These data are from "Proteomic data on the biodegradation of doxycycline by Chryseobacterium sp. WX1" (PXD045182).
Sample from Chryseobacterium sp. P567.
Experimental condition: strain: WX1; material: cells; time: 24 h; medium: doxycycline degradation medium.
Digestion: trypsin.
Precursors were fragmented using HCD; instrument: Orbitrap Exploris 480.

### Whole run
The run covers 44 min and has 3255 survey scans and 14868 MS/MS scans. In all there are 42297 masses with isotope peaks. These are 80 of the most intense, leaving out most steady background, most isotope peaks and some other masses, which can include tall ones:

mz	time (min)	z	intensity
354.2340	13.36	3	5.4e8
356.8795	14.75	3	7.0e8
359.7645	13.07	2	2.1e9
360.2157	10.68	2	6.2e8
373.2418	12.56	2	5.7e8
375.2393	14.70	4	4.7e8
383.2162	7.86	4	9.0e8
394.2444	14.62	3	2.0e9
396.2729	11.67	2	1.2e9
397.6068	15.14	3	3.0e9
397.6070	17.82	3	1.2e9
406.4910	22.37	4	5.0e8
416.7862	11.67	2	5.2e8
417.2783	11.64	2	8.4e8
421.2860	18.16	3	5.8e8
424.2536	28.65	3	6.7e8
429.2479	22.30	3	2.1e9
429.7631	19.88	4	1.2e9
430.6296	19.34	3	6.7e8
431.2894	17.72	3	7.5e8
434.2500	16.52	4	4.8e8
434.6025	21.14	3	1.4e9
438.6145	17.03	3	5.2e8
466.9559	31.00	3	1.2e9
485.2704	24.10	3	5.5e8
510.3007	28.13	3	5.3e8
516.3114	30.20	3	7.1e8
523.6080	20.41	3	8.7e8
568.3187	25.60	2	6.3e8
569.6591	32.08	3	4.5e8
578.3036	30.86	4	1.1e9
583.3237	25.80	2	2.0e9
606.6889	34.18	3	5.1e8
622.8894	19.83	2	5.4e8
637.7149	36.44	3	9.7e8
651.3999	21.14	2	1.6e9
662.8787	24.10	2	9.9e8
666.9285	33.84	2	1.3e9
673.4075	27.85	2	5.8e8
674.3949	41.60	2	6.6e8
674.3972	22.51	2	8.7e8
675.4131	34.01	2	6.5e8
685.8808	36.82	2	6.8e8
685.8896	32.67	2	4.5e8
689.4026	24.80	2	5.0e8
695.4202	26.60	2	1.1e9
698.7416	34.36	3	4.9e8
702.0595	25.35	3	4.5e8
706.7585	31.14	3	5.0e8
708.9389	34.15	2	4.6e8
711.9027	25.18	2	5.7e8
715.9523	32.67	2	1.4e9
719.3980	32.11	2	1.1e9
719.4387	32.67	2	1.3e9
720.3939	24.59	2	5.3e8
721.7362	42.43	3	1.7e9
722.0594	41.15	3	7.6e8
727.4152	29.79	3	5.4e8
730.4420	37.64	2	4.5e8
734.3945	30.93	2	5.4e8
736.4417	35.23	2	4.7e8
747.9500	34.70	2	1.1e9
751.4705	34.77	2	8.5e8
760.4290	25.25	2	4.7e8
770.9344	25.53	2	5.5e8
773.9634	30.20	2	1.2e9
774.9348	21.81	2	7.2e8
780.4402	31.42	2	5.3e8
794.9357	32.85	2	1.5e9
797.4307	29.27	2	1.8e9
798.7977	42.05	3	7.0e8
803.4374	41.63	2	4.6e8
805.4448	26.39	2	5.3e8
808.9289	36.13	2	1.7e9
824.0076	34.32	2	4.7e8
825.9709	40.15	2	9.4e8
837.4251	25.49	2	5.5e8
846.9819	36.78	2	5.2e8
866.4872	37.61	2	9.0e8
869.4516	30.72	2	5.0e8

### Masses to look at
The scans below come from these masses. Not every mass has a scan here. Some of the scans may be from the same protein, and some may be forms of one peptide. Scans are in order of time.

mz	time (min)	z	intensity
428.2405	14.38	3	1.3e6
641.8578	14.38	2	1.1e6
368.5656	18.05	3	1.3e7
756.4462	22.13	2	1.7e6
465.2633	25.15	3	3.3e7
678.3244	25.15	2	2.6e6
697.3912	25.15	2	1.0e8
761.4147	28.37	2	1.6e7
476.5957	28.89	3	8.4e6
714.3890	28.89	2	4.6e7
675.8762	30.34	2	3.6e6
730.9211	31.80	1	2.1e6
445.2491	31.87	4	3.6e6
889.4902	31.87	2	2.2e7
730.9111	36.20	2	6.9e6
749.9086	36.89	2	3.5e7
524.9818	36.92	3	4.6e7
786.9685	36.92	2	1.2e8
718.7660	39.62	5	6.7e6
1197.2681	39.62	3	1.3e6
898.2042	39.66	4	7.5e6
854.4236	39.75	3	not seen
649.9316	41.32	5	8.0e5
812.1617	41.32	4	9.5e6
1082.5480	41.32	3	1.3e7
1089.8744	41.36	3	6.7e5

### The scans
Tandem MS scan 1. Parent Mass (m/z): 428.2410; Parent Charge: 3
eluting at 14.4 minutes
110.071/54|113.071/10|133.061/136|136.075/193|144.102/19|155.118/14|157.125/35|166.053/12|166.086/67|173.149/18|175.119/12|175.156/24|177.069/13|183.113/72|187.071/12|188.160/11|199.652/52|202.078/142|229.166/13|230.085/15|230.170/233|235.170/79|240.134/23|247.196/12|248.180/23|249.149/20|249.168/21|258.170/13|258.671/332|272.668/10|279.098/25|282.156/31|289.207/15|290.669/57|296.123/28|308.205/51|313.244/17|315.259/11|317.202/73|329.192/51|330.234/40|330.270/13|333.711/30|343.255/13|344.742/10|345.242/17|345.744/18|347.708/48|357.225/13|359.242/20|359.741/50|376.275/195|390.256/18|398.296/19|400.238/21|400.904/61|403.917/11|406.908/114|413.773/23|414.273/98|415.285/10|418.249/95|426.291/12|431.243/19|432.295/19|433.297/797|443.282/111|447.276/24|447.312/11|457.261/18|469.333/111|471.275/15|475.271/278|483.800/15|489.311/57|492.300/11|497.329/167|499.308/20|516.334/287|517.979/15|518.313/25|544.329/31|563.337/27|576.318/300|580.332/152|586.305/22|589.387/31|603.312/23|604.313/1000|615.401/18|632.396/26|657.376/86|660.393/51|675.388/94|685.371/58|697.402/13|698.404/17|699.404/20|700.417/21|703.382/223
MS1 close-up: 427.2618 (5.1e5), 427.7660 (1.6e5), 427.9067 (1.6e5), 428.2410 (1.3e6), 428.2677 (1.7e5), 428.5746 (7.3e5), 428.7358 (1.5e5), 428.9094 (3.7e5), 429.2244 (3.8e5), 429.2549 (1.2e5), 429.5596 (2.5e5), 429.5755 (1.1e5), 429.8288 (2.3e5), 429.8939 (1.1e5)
Ranking: {"(+229.16)-STGEVM(+15.99)GK(+229.16)": "99%"}
Matched peaks: b4 604.31, y2 433.30, y3-CH4SO++ 258.67, a4 576.32, y3-CH4SO 516.33, b3 475.27, tag ion 230.17, b5 703.38, y1 376.28, y3 580.33, prec-CH4SO+++ 406.91, b2 418.25, a5 675.39, b1 317.20, b5-H2O 685.37, y3++ 290.67, y3-NH3++ 282.16, a3 447.28, b4-H2O 586.31, b2-H2O 400.24, a2 390.26, b3-H2O 457.26, y4-CH4SO 615.40, a1 289.21, int GE 187.07, y2-H2O 415.29

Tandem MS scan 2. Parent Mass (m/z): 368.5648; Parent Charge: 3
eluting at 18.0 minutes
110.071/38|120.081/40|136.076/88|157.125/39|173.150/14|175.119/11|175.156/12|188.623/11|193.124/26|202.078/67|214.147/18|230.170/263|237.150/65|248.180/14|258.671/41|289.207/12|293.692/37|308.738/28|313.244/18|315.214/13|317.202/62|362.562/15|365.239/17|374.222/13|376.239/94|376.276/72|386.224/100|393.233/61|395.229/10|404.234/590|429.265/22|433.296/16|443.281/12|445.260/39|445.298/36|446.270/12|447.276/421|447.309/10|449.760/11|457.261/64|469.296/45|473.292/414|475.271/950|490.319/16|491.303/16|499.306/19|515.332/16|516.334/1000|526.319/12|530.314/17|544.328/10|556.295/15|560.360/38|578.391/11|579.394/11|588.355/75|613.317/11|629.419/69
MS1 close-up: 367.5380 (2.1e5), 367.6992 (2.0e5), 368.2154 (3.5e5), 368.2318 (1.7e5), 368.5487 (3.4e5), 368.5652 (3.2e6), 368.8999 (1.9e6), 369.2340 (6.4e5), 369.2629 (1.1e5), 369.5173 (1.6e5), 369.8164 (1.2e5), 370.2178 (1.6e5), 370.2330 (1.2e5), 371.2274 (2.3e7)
Ranking: {"(+229.16)-SSALAS(-18.01)K(+229.16)": "90%"}
Matched peaks: y3 516.33, b3 475.27, b2 404.23, a3 447.28, tag ion 230.17, b2-H2O 386.22, a2 376.24, b4 588.36, y1 376.28, y4 629.42, b3-H2O 457.26, b1 317.20, y3++ 258.67, a4 560.36, y2 445.30, y3-NH3 499.31, y2-H2O++ 214.15, prec-H2O+++ 362.56, y4++ 315.21, a1 289.21

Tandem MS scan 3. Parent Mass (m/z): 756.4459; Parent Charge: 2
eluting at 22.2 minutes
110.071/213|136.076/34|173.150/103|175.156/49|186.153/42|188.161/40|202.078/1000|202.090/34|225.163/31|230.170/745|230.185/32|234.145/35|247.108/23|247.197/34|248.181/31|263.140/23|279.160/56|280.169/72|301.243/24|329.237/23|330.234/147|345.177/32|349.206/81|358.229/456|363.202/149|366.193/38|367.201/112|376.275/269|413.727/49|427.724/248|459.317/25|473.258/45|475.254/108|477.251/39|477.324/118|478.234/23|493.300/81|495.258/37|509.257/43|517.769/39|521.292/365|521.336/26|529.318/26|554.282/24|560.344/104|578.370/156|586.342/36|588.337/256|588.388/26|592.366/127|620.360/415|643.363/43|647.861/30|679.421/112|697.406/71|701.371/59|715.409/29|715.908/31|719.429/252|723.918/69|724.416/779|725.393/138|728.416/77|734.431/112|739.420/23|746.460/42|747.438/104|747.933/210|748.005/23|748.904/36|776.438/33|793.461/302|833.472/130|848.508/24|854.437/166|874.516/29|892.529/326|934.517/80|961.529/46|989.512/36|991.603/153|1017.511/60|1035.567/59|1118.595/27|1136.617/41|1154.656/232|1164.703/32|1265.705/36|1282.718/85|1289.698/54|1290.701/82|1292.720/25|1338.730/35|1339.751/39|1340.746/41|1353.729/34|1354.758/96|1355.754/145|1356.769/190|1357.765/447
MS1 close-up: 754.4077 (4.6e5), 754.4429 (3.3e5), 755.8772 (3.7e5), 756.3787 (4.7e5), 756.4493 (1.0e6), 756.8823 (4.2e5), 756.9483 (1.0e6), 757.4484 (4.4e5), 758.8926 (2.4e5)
Ranking: {"(+229.16)-QYVVNTTTK(+229.16)": "99%"}
Matched peaks: tag ion 230.17, b1 358.23, b3 620.36, b2 521.29, y6 892.53, y5 793.46, y1 376.28, b4 719.43, y8 1154.66, prec-NH3++ 747.93, y3 578.37, y7 991.60, a1 330.23, b5 833.47, a3 592.37, y2 477.32, y4 679.42, prec-H2O++ 747.44, a2 493.30, b6 934.52, b7 1035.57, b8 1136.62, imm(Y) 136.08, y5-NH3 776.44, y6-H2O 874.52, b8-H2O 1118.60, y2-H2O 459.32

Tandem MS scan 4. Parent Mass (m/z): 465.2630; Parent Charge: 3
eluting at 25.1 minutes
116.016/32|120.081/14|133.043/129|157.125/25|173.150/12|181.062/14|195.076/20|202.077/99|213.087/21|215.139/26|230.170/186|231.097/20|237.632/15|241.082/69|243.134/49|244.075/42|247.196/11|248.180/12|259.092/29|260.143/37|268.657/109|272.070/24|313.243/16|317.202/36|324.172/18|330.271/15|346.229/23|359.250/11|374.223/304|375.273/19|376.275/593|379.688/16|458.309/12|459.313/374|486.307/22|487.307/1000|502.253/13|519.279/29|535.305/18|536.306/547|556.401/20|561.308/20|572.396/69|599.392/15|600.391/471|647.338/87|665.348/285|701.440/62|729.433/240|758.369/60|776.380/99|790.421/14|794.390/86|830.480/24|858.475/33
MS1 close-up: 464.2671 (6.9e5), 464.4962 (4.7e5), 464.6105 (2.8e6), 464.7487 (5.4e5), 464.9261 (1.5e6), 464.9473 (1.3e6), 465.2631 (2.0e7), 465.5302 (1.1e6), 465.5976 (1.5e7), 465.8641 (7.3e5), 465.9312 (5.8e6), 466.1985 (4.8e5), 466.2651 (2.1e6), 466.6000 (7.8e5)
Ranking: {"(+229.16)-SGILEEC(+57.02)K(+229.16)": "98%"}
Matched peaks: b3 487.31, y1 376.28, y2 536.31, b4 600.39, a3 459.31, b2 374.22, y3 665.35, b5 729.43, tag ion 230.17, imm(C(cam)) 133.04, y2++ 268.66, y4-H2O 776.38, y3-H2O 647.34, y4 794.39, int EE-H2O 241.08, a4 572.40, a5 701.44, int LE 243.13, y2-NH3++ 260.14, b1 317.20, b6 858.48, int EE 259.09, y2-NH3 519.28, int LE-CO 215.14, a6 830.48, a2 346.23, int EE-CO 231.10, y3-H2O++ 324.17, y1-NH3 359.25

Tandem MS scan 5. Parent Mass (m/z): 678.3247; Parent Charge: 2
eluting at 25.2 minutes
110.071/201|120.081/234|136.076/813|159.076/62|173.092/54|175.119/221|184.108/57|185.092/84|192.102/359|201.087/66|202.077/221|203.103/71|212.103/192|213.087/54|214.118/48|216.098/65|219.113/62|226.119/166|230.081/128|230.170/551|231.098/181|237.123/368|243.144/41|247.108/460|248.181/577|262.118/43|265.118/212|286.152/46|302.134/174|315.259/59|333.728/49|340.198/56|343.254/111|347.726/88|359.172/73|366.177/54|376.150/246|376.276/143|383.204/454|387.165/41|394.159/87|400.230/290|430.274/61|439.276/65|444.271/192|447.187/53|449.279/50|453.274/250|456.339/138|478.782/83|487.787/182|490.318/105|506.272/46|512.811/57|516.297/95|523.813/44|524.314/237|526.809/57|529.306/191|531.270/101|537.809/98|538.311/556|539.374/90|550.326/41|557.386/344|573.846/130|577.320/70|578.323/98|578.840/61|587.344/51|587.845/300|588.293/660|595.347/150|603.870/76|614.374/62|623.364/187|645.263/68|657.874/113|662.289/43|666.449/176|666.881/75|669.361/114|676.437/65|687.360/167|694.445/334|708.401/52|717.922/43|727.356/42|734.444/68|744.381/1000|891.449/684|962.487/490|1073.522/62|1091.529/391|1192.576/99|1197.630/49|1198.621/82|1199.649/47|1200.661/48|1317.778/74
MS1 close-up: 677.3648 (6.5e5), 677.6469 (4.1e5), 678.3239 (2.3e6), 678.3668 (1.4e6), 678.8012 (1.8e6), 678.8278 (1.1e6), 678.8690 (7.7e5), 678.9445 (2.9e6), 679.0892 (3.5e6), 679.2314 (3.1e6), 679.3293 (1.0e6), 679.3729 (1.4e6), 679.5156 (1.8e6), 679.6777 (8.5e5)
Ranking: {"YTEAFGVGMPQR": "99%"}
Matched peaks: y7 744.38, imm(Y) 136.08, y8 891.45, y5 588.29, y9 962.49, b2-H2O 247.11, y3-NH3 383.20, y10 1091.53, a2 237.12, y3 400.23, b3-H2O 376.15, imm(F) 120.08, y1 175.12, b2 265.12, int TE 231.10, int TEA 302.13, y6 687.36, int PQ 226.12, y4 531.27, y11 1192.58, b3 394.16, int TE-CO 203.10, int EA 201.09, int AF 219.11, y10-H2O 1073.52, int TE-H2O 213.09, int EA-CO 173.09, b4-H2O 447.19, int GVG 214.12, y2-NH3 286.15, y7-NH3 727.36

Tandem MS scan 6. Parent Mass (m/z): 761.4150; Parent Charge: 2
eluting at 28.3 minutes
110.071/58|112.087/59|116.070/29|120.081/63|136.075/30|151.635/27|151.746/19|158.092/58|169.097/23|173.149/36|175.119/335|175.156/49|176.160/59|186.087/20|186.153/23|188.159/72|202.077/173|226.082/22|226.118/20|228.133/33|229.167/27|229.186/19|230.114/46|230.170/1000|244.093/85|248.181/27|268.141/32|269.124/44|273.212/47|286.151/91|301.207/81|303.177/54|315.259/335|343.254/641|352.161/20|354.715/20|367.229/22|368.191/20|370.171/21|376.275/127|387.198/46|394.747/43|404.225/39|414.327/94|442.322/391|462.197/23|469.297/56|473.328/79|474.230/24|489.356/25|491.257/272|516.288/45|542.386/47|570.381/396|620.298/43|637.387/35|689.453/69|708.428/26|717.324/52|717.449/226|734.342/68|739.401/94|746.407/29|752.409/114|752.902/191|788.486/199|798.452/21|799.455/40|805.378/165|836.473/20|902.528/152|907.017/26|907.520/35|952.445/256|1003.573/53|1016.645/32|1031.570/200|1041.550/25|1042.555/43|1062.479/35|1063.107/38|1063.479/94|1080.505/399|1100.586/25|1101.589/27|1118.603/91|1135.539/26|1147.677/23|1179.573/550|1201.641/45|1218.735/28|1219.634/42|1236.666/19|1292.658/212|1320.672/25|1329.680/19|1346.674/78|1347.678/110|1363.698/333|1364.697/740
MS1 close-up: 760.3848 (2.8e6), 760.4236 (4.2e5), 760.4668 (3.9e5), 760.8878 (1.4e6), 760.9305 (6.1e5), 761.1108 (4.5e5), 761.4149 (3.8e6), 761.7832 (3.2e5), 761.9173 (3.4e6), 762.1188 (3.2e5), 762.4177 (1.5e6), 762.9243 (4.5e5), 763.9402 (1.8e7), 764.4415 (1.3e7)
Ranking: {"(+229.16)-LVQFANESTQR": "99%"}
Matched peaks: tag ion 230.17, b1 343.25, y10 1179.57, y9 1080.51, b3 570.38, b2 442.32, a1 315.26, y1 175.12, y4 491.26, y8 952.45, b4 717.45, b7 1031.57, b5 788.49, prec-NH3++ 752.90, y7 805.38, b6 902.53, prec-H2O++ 752.41, y9-NH3 1063.48, a2 414.33, b8 1118.60, y2-NH3 286.15, int NE 244.09, a4 689.45, y6 734.34, imm(F) 120.08, imm(R-NH3) 112.09, y1-NH3 158.09, y2 303.18, a7 1003.57, a3 542.39, int TQ 230.11, y3-NH3 387.20, b9-H2O 1201.64, y5 620.30, y3 404.23, int VQ 228.13, b8-H2O 13C 1101.59, b8-H2O 1100.59, y4-NH3 474.23, int FANE 462.20, int NE-H2O 226.08, int AN 186.09

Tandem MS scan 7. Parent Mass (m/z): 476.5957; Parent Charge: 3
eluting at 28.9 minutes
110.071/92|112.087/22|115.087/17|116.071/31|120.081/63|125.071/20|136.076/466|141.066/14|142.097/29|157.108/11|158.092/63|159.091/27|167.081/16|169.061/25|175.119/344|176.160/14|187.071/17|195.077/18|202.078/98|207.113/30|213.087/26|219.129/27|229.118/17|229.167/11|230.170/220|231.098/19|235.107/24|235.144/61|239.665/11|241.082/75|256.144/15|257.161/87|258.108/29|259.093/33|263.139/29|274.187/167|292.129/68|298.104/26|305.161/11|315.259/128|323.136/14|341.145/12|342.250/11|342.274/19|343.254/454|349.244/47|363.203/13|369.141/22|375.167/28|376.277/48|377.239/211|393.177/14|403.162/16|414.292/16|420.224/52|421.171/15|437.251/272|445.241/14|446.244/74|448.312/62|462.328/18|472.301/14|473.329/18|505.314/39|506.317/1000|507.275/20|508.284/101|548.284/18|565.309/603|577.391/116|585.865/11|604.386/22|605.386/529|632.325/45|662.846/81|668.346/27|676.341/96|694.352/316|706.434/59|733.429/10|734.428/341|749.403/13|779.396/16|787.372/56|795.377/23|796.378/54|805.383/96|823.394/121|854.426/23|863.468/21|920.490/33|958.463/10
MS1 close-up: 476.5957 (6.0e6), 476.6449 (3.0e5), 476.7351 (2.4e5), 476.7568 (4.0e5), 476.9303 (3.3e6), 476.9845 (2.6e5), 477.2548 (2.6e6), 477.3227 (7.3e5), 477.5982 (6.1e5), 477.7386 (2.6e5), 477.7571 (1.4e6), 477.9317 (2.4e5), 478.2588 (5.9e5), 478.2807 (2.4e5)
Ranking: {"(+229.16)-IYVEEGAYVR": "99%"}
Matched peaks: b2 506.32, y5 565.31, b3 605.39, imm(Y) 136.08, b1 343.25, y1 175.12, b4 734.43, y6 694.35, y3 437.25, tag ion 230.17, y2 274.19, a1 315.26, y7 823.39, a3 577.39, y4 508.28, y7-H2O 805.38, y6-H2O 676.34, y2-NH3 257.16, int EE-H2O 241.08, int GAY 292.13, y1-NH3 158.09, int YV-CO 235.14, a4 706.43, y3-NH3 420.22, int EE 259.09, b6 920.49, int AY-CO 207.11, int YV 263.14, int EGA 258.11, y3++ 219.13, int EG-H2O 169.06, int AY 235.11, imm(R-NH3) 112.09, b5 863.47, int EE-CO 231.10, y5-NH3 548.28, int VE 229.12, int EG 187.07, int EGAY 421.17, y1-H2O 157.11

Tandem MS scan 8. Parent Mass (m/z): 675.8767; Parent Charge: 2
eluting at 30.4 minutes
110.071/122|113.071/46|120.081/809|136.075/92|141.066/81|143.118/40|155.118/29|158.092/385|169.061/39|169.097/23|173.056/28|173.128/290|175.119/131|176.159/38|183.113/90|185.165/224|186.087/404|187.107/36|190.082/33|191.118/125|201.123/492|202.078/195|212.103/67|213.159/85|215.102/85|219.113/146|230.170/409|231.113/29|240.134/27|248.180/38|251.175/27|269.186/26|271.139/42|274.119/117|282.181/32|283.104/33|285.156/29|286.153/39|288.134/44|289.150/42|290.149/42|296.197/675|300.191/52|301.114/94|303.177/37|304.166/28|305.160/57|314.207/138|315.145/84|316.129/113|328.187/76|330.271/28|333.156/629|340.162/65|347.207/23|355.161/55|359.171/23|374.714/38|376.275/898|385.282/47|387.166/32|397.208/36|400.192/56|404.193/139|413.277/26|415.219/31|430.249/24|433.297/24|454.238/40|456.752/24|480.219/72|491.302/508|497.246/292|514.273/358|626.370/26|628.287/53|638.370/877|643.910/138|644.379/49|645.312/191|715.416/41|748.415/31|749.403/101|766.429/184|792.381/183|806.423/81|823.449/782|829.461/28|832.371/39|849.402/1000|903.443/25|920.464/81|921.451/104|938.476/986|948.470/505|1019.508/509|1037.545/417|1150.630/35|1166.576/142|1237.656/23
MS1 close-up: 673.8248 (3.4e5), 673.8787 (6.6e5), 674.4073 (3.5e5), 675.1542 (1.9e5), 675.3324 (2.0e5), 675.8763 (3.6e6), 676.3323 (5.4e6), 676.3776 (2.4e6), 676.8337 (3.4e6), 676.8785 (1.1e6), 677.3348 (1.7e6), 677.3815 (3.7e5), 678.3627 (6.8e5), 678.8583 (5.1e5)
Ranking: {"LSIVDGQFDK(+229.16)": "99%"}
Matched peaks: y6 938.48, y1 376.28, y3 638.37, imm(F) 120.08, y5 823.45, b3-H2O 296.20, int GQF 333.16, y2 491.30, b2 201.12, y7 1037.55, tag ion 230.17, int GQ 186.09, int GQ-CO 158.09, a2 173.13, int IV-CO 185.17, y4 766.43, b3 314.21, y6-NH3 921.45, y4-NH3 749.40, int DGQ 301.11, b2-H2O 183.11, int IV 213.16, int VD 215.10, y5-NH3 806.42, y6-H2O 920.46, int IVD 328.19, int SIV 300.19, a4 385.28, int VD-CO 187.11, y8 1150.63, int SIV-H2O 282.18, int SIVD 415.22, y4-H2O 748.42, int DG 173.06, b4 413.28, y9 1237.66

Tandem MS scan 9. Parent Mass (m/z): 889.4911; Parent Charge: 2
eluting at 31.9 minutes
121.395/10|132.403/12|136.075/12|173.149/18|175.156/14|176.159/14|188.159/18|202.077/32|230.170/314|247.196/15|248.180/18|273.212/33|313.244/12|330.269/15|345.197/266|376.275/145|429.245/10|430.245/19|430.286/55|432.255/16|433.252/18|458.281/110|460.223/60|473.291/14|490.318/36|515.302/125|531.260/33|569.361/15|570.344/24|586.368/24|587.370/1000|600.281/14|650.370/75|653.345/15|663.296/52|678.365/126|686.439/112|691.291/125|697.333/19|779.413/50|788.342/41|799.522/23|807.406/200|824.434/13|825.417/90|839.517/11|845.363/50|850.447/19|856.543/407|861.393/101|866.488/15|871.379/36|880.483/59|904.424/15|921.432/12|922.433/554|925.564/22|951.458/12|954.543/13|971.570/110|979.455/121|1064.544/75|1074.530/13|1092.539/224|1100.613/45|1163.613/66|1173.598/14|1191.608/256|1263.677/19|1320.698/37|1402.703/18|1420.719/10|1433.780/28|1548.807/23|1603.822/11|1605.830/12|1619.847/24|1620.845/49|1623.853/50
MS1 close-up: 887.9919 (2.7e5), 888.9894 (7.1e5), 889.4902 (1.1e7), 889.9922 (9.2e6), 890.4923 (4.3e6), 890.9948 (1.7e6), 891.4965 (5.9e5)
Ranking: {"(+229.16)-DLGYEN(+0.98)GLVPNK(+229.16)": "99%"}
Matched peaks: y3 587.37, b6 922.43, y6 856.54, tag ion 230.17, b1 345.20, b9 1191.61, b8 1092.54, b5 807.41, y1 376.28, b4 678.37, b3 515.30, b7 979.46, y4 686.44, y7 971.57, b2 458.28, a4 650.37, a8 1064.54, a9 1163.61, prec-H2O++ 880.48, a2 430.29, a5 779.41, y8 1100.61, y10 1320.70, y2 490.32, y11 1433.78, y3-NH3 570.34, y5 799.52, y9 1263.68, b11 1402.70, b6-H2O 904.42, y3-H2O 569.36, b9-H2O 1173.60, y2-NH3 473.29, y7-NH3 954.54, b8-H2O 1074.53, a7 951.46, imm(Y) 136.08, y6-NH3 839.52

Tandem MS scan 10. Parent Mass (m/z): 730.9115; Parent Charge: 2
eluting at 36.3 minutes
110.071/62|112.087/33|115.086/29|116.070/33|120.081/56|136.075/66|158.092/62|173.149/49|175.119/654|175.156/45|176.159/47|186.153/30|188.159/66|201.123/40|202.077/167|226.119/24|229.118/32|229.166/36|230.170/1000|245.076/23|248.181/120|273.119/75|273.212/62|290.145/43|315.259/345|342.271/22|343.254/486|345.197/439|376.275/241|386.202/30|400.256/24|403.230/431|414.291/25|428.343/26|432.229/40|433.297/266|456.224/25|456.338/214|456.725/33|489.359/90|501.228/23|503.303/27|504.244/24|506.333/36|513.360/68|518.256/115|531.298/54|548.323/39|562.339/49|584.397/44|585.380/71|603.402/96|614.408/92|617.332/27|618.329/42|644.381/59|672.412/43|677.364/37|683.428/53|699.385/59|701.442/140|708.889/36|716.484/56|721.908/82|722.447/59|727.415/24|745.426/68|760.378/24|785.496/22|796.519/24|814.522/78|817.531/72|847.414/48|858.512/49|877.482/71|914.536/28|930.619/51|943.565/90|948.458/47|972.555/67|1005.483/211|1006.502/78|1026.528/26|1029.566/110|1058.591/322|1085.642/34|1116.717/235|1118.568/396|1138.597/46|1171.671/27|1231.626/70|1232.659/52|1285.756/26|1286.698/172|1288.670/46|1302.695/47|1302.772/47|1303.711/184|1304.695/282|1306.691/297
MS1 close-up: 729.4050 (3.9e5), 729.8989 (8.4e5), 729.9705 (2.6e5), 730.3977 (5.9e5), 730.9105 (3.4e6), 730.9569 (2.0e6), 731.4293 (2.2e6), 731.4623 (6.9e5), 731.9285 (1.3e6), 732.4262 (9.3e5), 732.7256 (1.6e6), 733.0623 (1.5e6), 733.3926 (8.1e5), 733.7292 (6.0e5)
Ranking: {"(+229.16)-ILGTSLEDLDR": "99%"}
Matched peaks: tag ion 230.17, y1 175.12, b1 343.25, y3 403.23, y10 1118.57, a1 315.26, b8 1058.59, b2 456.34, y9 1005.48, b10 1286.70, b5 701.44, y4 518.26, b4 614.41, b7 943.57, prec-H2O++ 721.91, b6 814.52, y2-NH3 273.12, b3 513.36, y1-NH3 158.09, b5-H2O 683.43, y7 847.41, y8 948.46, y2 290.15, int SL 201.12, imm(R-NH3) 112.09, int DL 229.12, y3-NH3 386.20, b9 1171.67, a2 428.34, y6 760.38, b6-H2O 796.52, y4-NH3 501.23, int ED 245.08

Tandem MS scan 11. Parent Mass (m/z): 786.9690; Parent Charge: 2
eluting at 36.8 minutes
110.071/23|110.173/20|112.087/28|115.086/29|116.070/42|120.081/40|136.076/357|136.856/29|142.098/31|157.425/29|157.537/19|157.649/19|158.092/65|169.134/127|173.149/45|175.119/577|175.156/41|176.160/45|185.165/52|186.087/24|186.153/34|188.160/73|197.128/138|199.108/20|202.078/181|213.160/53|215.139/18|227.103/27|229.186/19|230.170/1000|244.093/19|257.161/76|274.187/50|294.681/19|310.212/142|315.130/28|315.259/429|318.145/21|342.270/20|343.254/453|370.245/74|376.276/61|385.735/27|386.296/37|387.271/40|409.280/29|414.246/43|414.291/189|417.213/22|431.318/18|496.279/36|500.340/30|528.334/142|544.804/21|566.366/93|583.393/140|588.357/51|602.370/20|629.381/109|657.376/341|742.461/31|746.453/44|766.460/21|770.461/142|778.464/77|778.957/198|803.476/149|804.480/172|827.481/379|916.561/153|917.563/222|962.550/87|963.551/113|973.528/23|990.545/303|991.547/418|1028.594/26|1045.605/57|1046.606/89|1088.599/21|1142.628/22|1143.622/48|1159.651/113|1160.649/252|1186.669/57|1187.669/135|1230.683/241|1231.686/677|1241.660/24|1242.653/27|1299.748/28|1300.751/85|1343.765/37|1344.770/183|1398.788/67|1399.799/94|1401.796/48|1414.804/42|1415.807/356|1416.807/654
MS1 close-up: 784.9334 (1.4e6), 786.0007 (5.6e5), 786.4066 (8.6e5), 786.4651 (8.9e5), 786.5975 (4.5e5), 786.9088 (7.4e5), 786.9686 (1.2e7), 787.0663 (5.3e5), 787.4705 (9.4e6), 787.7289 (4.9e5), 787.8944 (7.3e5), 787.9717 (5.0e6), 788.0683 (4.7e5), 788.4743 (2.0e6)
Ranking: {"(+229.16)-IANEIGYPVLVR": "99%"}
Matched peaks: tag ion 230.17, y1 175.12, b1 343.25, a1 315.26, b6 827.48, imm(Y) 136.08, b4 657.38, b7 990.55, y11 1230.68, b2 414.29, y8 916.56, y7 803.48, int PVL 310.21, b5 770.46, b3 528.33, y5 583.39, int PV 197.13, int PV-CO 169.13, y10 1159.65, a4 629.38, y5-NH3 566.37, a7 962.55, y2-NH3 257.16, y3-NH3 370.25, y1-NH3 158.09, y9 1045.61, b9 1186.67, int VL 213.16, int VL-CO 185.17, y2 274.19, y6 746.45, y3 387.27, a2 386.30, a5 742.46, a3 500.34, int PVLV 409.28, imm(R-NH3) 112.09, int ANE 315.13, b10 1299.75, int AN 186.09, b7-NH3 973.53, int GYPV 417.21, y10-NH3 1142.63, int GYP 318.15, int NE 244.09

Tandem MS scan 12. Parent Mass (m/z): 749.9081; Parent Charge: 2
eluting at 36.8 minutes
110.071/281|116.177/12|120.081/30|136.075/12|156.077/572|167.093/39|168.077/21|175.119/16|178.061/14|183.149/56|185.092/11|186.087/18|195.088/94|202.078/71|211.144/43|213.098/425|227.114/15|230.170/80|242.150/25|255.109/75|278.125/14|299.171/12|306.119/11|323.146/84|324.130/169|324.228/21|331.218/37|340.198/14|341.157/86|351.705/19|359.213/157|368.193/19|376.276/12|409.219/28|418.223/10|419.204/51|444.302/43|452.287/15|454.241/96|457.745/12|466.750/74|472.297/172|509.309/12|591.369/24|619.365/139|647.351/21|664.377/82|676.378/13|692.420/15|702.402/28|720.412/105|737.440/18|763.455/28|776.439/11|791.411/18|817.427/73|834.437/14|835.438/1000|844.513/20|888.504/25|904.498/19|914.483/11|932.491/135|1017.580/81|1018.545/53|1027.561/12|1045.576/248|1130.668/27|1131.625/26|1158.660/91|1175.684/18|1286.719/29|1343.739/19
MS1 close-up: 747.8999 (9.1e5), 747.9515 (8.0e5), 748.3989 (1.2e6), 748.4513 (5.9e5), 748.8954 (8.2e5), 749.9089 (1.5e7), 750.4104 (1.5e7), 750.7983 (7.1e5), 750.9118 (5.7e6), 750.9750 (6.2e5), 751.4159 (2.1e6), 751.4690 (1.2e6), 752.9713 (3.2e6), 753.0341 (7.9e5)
Ranking: {"(+229.16)-EIFTDPILQGH": "99%"}
Matched peaks: b5 835.44, y1 156.08, y2 213.10, imm(H) 110.07, b7 1045.58, b2 472.30, y3-NH3 324.13, b1 359.21, b3 619.37, b6 932.49, b4 720.41, y4 454.24, y2-H2O 195.09, b8 1158.66, y3 341.16, y3-H2O 323.15, y6 664.38, a7 1017.58, tag ion 230.17, b5-H2O 817.43, int PI-CO 183.15, int PI 211.14, a2 444.30, a1 331.22, imm(F) 120.08, b9 1286.72, b4-H2O 702.40, a8 1130.67, int LQ 242.15, a3 591.37, y6-NH3 647.35, int PIL 324.23, a6 904.50, b10 1343.74, int QG 186.09, int PILQ 452.29, a4 692.42, int LQG 299.17, b7-H2O 1027.56, int PILQG 509.31, b6-H2O 914.48

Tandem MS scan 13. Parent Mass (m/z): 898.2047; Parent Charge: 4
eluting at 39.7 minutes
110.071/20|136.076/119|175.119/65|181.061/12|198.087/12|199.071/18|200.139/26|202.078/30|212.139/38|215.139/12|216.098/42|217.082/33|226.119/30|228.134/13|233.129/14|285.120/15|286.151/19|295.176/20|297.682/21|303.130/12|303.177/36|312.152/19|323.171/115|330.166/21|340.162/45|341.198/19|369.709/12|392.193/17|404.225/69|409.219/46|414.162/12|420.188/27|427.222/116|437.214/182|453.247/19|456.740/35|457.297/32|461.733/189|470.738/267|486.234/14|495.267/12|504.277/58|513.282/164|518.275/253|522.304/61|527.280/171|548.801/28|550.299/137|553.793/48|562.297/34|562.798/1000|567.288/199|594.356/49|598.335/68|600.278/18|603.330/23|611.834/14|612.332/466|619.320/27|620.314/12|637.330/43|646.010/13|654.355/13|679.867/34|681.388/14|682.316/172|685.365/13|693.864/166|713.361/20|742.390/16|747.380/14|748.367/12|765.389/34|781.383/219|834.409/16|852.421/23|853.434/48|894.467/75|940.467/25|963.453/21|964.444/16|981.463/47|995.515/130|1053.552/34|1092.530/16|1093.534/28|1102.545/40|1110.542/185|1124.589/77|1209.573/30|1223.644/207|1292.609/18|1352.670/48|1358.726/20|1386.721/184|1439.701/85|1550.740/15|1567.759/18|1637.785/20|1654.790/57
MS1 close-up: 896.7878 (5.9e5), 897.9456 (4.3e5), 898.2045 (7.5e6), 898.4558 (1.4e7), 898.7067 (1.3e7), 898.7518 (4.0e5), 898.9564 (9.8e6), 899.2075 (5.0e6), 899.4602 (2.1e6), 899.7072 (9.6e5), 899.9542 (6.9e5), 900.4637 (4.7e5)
Ranking: {"(+229.16)-AGVHSGDSIAVYPPQNISQSEIDTLVDYTQR": "99%"}
Matched peaks: b10++ 562.80, b11++ 612.33, b8++ 470.74, b9-H2O++ 518.28, y6 781.38, y4 567.29, b8-H2O++ 461.73, y9 1110.54, b12 1386.72, int PPQN 437.21, y5 682.32, b9++ 527.28, b12++ 693.86, int PPQNI 550.30, y8 995.52, imm(Y) 136.08, b7++ 427.22, int PPQ 323.17, y12 1439.70, b10 1124.59, y7 894.47, y3 404.23, y1 175.12, y14 1654.79, b4 594.36, y11 1352.67, b7 853.43, b10-H2O++ 553.79, int PQN 340.16, int PPQNIS 637.33, int SQ 216.10, y19++ 1102.55, y2 303.18, b9 1053.55, int SE 217.08, b3 457.30, int PQ 226.12, int NI-CO 200.14, b8 940.47, b11-H2O++ 603.33, b4++ 297.68, int SEI 330.17, imm(H) 110.07, a12 1358.73, b5++ 341.20, int SEI-H2O 312.15, y2-NH3 286.15, int PQNI 453.25, y13 1567.76, int SE-H2O 199.07, b13++ 742.39, y9-H2O 1092.53, y13-NH3 1550.74, int SQS-H2O 285.12, int YPPQ 486.23, b5 681.39, int NI 228.13, int TL 215.14, b6++ 369.71, int SQ-H2O 198.09, int SQS 303.13

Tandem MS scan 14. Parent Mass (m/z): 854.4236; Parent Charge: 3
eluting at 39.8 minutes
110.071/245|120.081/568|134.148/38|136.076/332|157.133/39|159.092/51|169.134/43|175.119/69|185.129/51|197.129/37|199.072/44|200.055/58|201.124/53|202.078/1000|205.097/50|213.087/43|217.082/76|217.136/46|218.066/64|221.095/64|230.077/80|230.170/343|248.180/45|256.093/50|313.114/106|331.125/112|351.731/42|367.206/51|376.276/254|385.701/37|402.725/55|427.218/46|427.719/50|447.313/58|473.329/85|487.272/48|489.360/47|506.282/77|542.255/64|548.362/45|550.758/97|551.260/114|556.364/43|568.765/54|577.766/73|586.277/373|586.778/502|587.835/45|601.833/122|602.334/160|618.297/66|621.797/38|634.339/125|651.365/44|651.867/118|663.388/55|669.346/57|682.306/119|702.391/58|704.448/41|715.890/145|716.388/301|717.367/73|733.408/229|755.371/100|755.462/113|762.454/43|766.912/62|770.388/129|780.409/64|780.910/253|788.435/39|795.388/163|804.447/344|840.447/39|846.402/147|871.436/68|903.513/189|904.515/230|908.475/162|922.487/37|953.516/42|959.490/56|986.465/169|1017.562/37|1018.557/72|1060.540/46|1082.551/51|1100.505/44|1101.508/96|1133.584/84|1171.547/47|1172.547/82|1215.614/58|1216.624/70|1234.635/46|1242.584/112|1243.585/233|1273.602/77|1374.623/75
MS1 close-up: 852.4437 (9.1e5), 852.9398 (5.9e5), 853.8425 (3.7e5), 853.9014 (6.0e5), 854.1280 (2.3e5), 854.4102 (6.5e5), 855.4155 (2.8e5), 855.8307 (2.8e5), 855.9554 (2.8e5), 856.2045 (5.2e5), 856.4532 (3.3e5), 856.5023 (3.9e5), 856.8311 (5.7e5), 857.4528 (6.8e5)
Ranking: {"(+229.16)-YC(+57.02)EIIYSDLNTIEVNGGGSAR as its M+1 isotope": "90%"}
Matched peaks: tag ion 230.17, imm(Y) 136.08, b4 795.39, b5 908.48, y9 846.40, b3 682.31, b8 1273.60, y8 717.37, y1 175.12, y7 618.30, y10 959.49, y11 1060.54

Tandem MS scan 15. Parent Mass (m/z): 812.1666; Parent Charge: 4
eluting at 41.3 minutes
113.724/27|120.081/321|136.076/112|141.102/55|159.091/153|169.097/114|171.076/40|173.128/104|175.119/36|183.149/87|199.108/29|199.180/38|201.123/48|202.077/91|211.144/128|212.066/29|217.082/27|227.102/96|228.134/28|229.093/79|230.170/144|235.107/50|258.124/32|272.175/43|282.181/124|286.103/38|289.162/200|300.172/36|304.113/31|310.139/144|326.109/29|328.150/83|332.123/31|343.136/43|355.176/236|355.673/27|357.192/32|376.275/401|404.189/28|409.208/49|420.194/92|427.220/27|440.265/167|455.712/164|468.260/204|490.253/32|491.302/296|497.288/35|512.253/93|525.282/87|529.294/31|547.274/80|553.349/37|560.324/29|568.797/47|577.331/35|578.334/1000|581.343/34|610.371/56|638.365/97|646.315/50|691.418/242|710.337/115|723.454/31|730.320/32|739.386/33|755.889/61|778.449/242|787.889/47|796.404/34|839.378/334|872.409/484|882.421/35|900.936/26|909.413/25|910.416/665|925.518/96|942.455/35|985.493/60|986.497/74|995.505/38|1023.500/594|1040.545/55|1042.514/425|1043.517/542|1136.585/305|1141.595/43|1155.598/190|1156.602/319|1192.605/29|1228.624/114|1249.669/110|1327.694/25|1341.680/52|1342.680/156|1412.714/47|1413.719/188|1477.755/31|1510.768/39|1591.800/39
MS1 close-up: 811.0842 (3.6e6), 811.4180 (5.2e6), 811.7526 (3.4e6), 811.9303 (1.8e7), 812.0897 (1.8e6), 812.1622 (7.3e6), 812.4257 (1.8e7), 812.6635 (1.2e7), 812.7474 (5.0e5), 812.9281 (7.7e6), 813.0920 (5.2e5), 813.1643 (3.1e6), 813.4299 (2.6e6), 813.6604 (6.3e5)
Ranking: {"(+229.16)-EMGYEAIIINNNPETVSTDFSISDK(+229.16)": "90%"}
Matched peaks: y3 578.33, b6 910.42, b7 1023.50, y1 376.28, b5 839.38, imm(F) 120.08, b8 1136.59, y2 491.30, y5 778.45, y4 691.42, int PET-H2O 310.14, tag ion 230.17, b4 710.34, y9 1228.62, imm(Y) 136.08, b9 1249.67, int TV-CO 173.13, y6 925.52, int PE 227.10, int PET 328.15, b3 547.27, int NN 229.09, y7 1040.55, y22-NH3++ 1341.68, int FS 235.11, int TV 201.12, y8 1141.60, int NNN 343.14, b12 1591.80, a7 995.51, int STD-H2O 286.10, a6 882.42, b2 490.25, b11 1477.76, int STD 304.11, int PE-CO 199.11, y3-H2O 560.32, int IN 228.13, int TD 217.08, int PETV 427.22, y10 1327.69

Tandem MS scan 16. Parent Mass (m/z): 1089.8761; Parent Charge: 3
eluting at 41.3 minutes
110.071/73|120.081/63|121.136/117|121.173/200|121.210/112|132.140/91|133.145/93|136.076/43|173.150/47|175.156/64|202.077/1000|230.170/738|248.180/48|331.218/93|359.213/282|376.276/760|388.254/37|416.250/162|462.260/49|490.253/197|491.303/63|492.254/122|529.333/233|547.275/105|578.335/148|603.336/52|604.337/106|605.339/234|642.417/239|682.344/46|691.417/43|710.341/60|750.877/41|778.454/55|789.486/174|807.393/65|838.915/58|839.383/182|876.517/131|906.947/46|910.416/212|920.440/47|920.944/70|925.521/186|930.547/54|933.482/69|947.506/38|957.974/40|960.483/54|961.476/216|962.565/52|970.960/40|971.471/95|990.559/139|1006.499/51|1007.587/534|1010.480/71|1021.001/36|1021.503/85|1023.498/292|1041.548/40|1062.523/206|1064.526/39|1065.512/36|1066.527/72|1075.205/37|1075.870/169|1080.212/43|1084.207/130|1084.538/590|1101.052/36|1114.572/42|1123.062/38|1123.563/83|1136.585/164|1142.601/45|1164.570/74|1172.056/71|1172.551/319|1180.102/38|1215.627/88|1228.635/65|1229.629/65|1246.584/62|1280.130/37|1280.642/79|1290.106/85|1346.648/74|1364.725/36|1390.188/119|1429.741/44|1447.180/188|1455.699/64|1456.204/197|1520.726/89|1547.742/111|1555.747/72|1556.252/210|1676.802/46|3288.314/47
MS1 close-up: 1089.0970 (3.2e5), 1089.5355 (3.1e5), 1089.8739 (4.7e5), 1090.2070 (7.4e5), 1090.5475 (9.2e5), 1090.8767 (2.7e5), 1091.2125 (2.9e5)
Against scan 15, the neutral mass is about 21.97 Da heavier. The peaks in common include that scan's b8, y1, y2, y3, y4, y5, y6 and y9.
Ranking: {"(+229.16)-EMGYEAIIINNNPETVSTDFSISDK(+229.16) plus a sodium ion in place of a proton (+21.982 Da), site not determined": "90%"}
Matched peaks: y1 376.28, tag ion 230.17, b7 1023.50, b1 359.21, b6 910.42, b2 490.25, y6 925.52, b5 839.38, b8 1136.59, y3 578.34, prec-NH3+++ 1084.21, b3 547.28, a1 331.22, y18++ 13C 1123.56, y17++ 1066.53, y9 13C 1229.63, y9 1228.64, y2 491.30, imm(F) 120.08, b4 710.34, y13++ 838.92, y5 778.45, a2 462.26, a4 682.34, imm(Y) 136.08, y4 691.42, y18++ 1123.06

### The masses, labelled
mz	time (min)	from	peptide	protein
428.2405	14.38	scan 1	(+229.16)-STGEVM(+15.99)GK(+229.16)	carB
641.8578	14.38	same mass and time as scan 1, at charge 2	(+229.16)-STGEVM(+15.99)GK(+229.16)	carB
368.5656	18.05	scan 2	(+229.16)-SSALAS(-18.01)K(+229.16)	carB
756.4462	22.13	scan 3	(+229.16)-QYVVNTTTK(+229.16)	carB
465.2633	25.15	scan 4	(+229.16)-SGILEEC(+57.02)K(+229.16)	carB
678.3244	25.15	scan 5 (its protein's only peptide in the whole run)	YTEAFGVGMPQR	TonB-dependent receptor (A0A411DTE8) (rests on one peptide)
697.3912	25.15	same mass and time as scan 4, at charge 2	(+229.16)-SGILEEC(+57.02)K(+229.16)	carB
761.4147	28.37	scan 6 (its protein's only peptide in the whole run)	(+229.16)-LVQFANESTQR	PspC domain-containing protein (A0A411DIY0) (rests on one peptide)
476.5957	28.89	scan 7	(+229.16)-IYVEEGAYVR	Efflux RND transporter periplasmic adaptor subunit (A0A411DK79)
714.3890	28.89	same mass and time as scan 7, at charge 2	(+229.16)-IYVEEGAYVR	Efflux RND transporter periplasmic adaptor subunit (A0A411DK79)
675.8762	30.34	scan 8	LSIVDGQFDK(+229.16)	Efflux RND transporter periplasmic adaptor subunit (A0A411DK79)
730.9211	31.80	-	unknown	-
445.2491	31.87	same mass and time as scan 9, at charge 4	(+229.16)-DLGYEN(+0.98)GLVPNK(+229.16)	carB
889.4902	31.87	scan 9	(+229.16)-DLGYEN(+0.98)GLVPNK(+229.16)	carB
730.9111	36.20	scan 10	(+229.16)-ILGTSLEDLDR	carB
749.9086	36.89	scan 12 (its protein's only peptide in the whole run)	(+229.16)-EIFTDPILQGH	Efflux transporter outer membrane subunit (A0A1Z3VZU9) (rests on one peptide)
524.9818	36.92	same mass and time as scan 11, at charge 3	(+229.16)-IANEIGYPVLVR	carB
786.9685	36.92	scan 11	(+229.16)-IANEIGYPVLVR	carB
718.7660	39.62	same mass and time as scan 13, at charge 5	(+229.16)-AGVHSGDSIAVYPPQNISQSEIDTLVDYTQR	carB
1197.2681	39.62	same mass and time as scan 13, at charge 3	(+229.16)-AGVHSGDSIAVYPPQNISQSEIDTLVDYTQR	carB
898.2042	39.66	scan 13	(+229.16)-AGVHSGDSIAVYPPQNISQSEIDTLVDYTQR	carB
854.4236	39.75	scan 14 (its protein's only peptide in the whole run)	(+229.16)-YC(+57.02)EIIYSDLNTIEVNGGGSAR as its M+1 isotope	Amidinotransferase (A0A1Z3W7L0) (rests on one peptide)
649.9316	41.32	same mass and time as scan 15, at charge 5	(+229.16)-EMGYEAIIINNNPETVSTDFSISDK(+229.16)	carB
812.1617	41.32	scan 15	(+229.16)-EMGYEAIIINNNPETVSTDFSISDK(+229.16)	carB
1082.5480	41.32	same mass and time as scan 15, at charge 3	(+229.16)-EMGYEAIIINNNPETVSTDFSISDK(+229.16)	carB
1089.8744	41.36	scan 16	(+229.16)-EMGYEAIIINNNPETVSTDFSISDK(+229.16) plus a sodium ion in place of a proton (+21.982 Da), site not determined	carB

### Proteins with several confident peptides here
- Scans 1, 2, 3, 4, 9, 10, 11, 13, 15 and 16: 9 peptides of Carbamoyl phosphate synthase large chain (carB, A0A411DKQ7, Chryseobacterium indologenes). These scans cover residues 104-111, 305-311, 584-608, 654-664, 697-708, 777-807, 868-879, 907-914 and 1005-1013 of its 1059 residues.
- Scans 7 and 8: 2 peptides of Efflux RND transporter periplasmic adaptor subunit (EU348_06045, A0A411DK79, Chryseobacterium indologenes). These scans cover residues 77-86 and 259-268 of its 386 residues.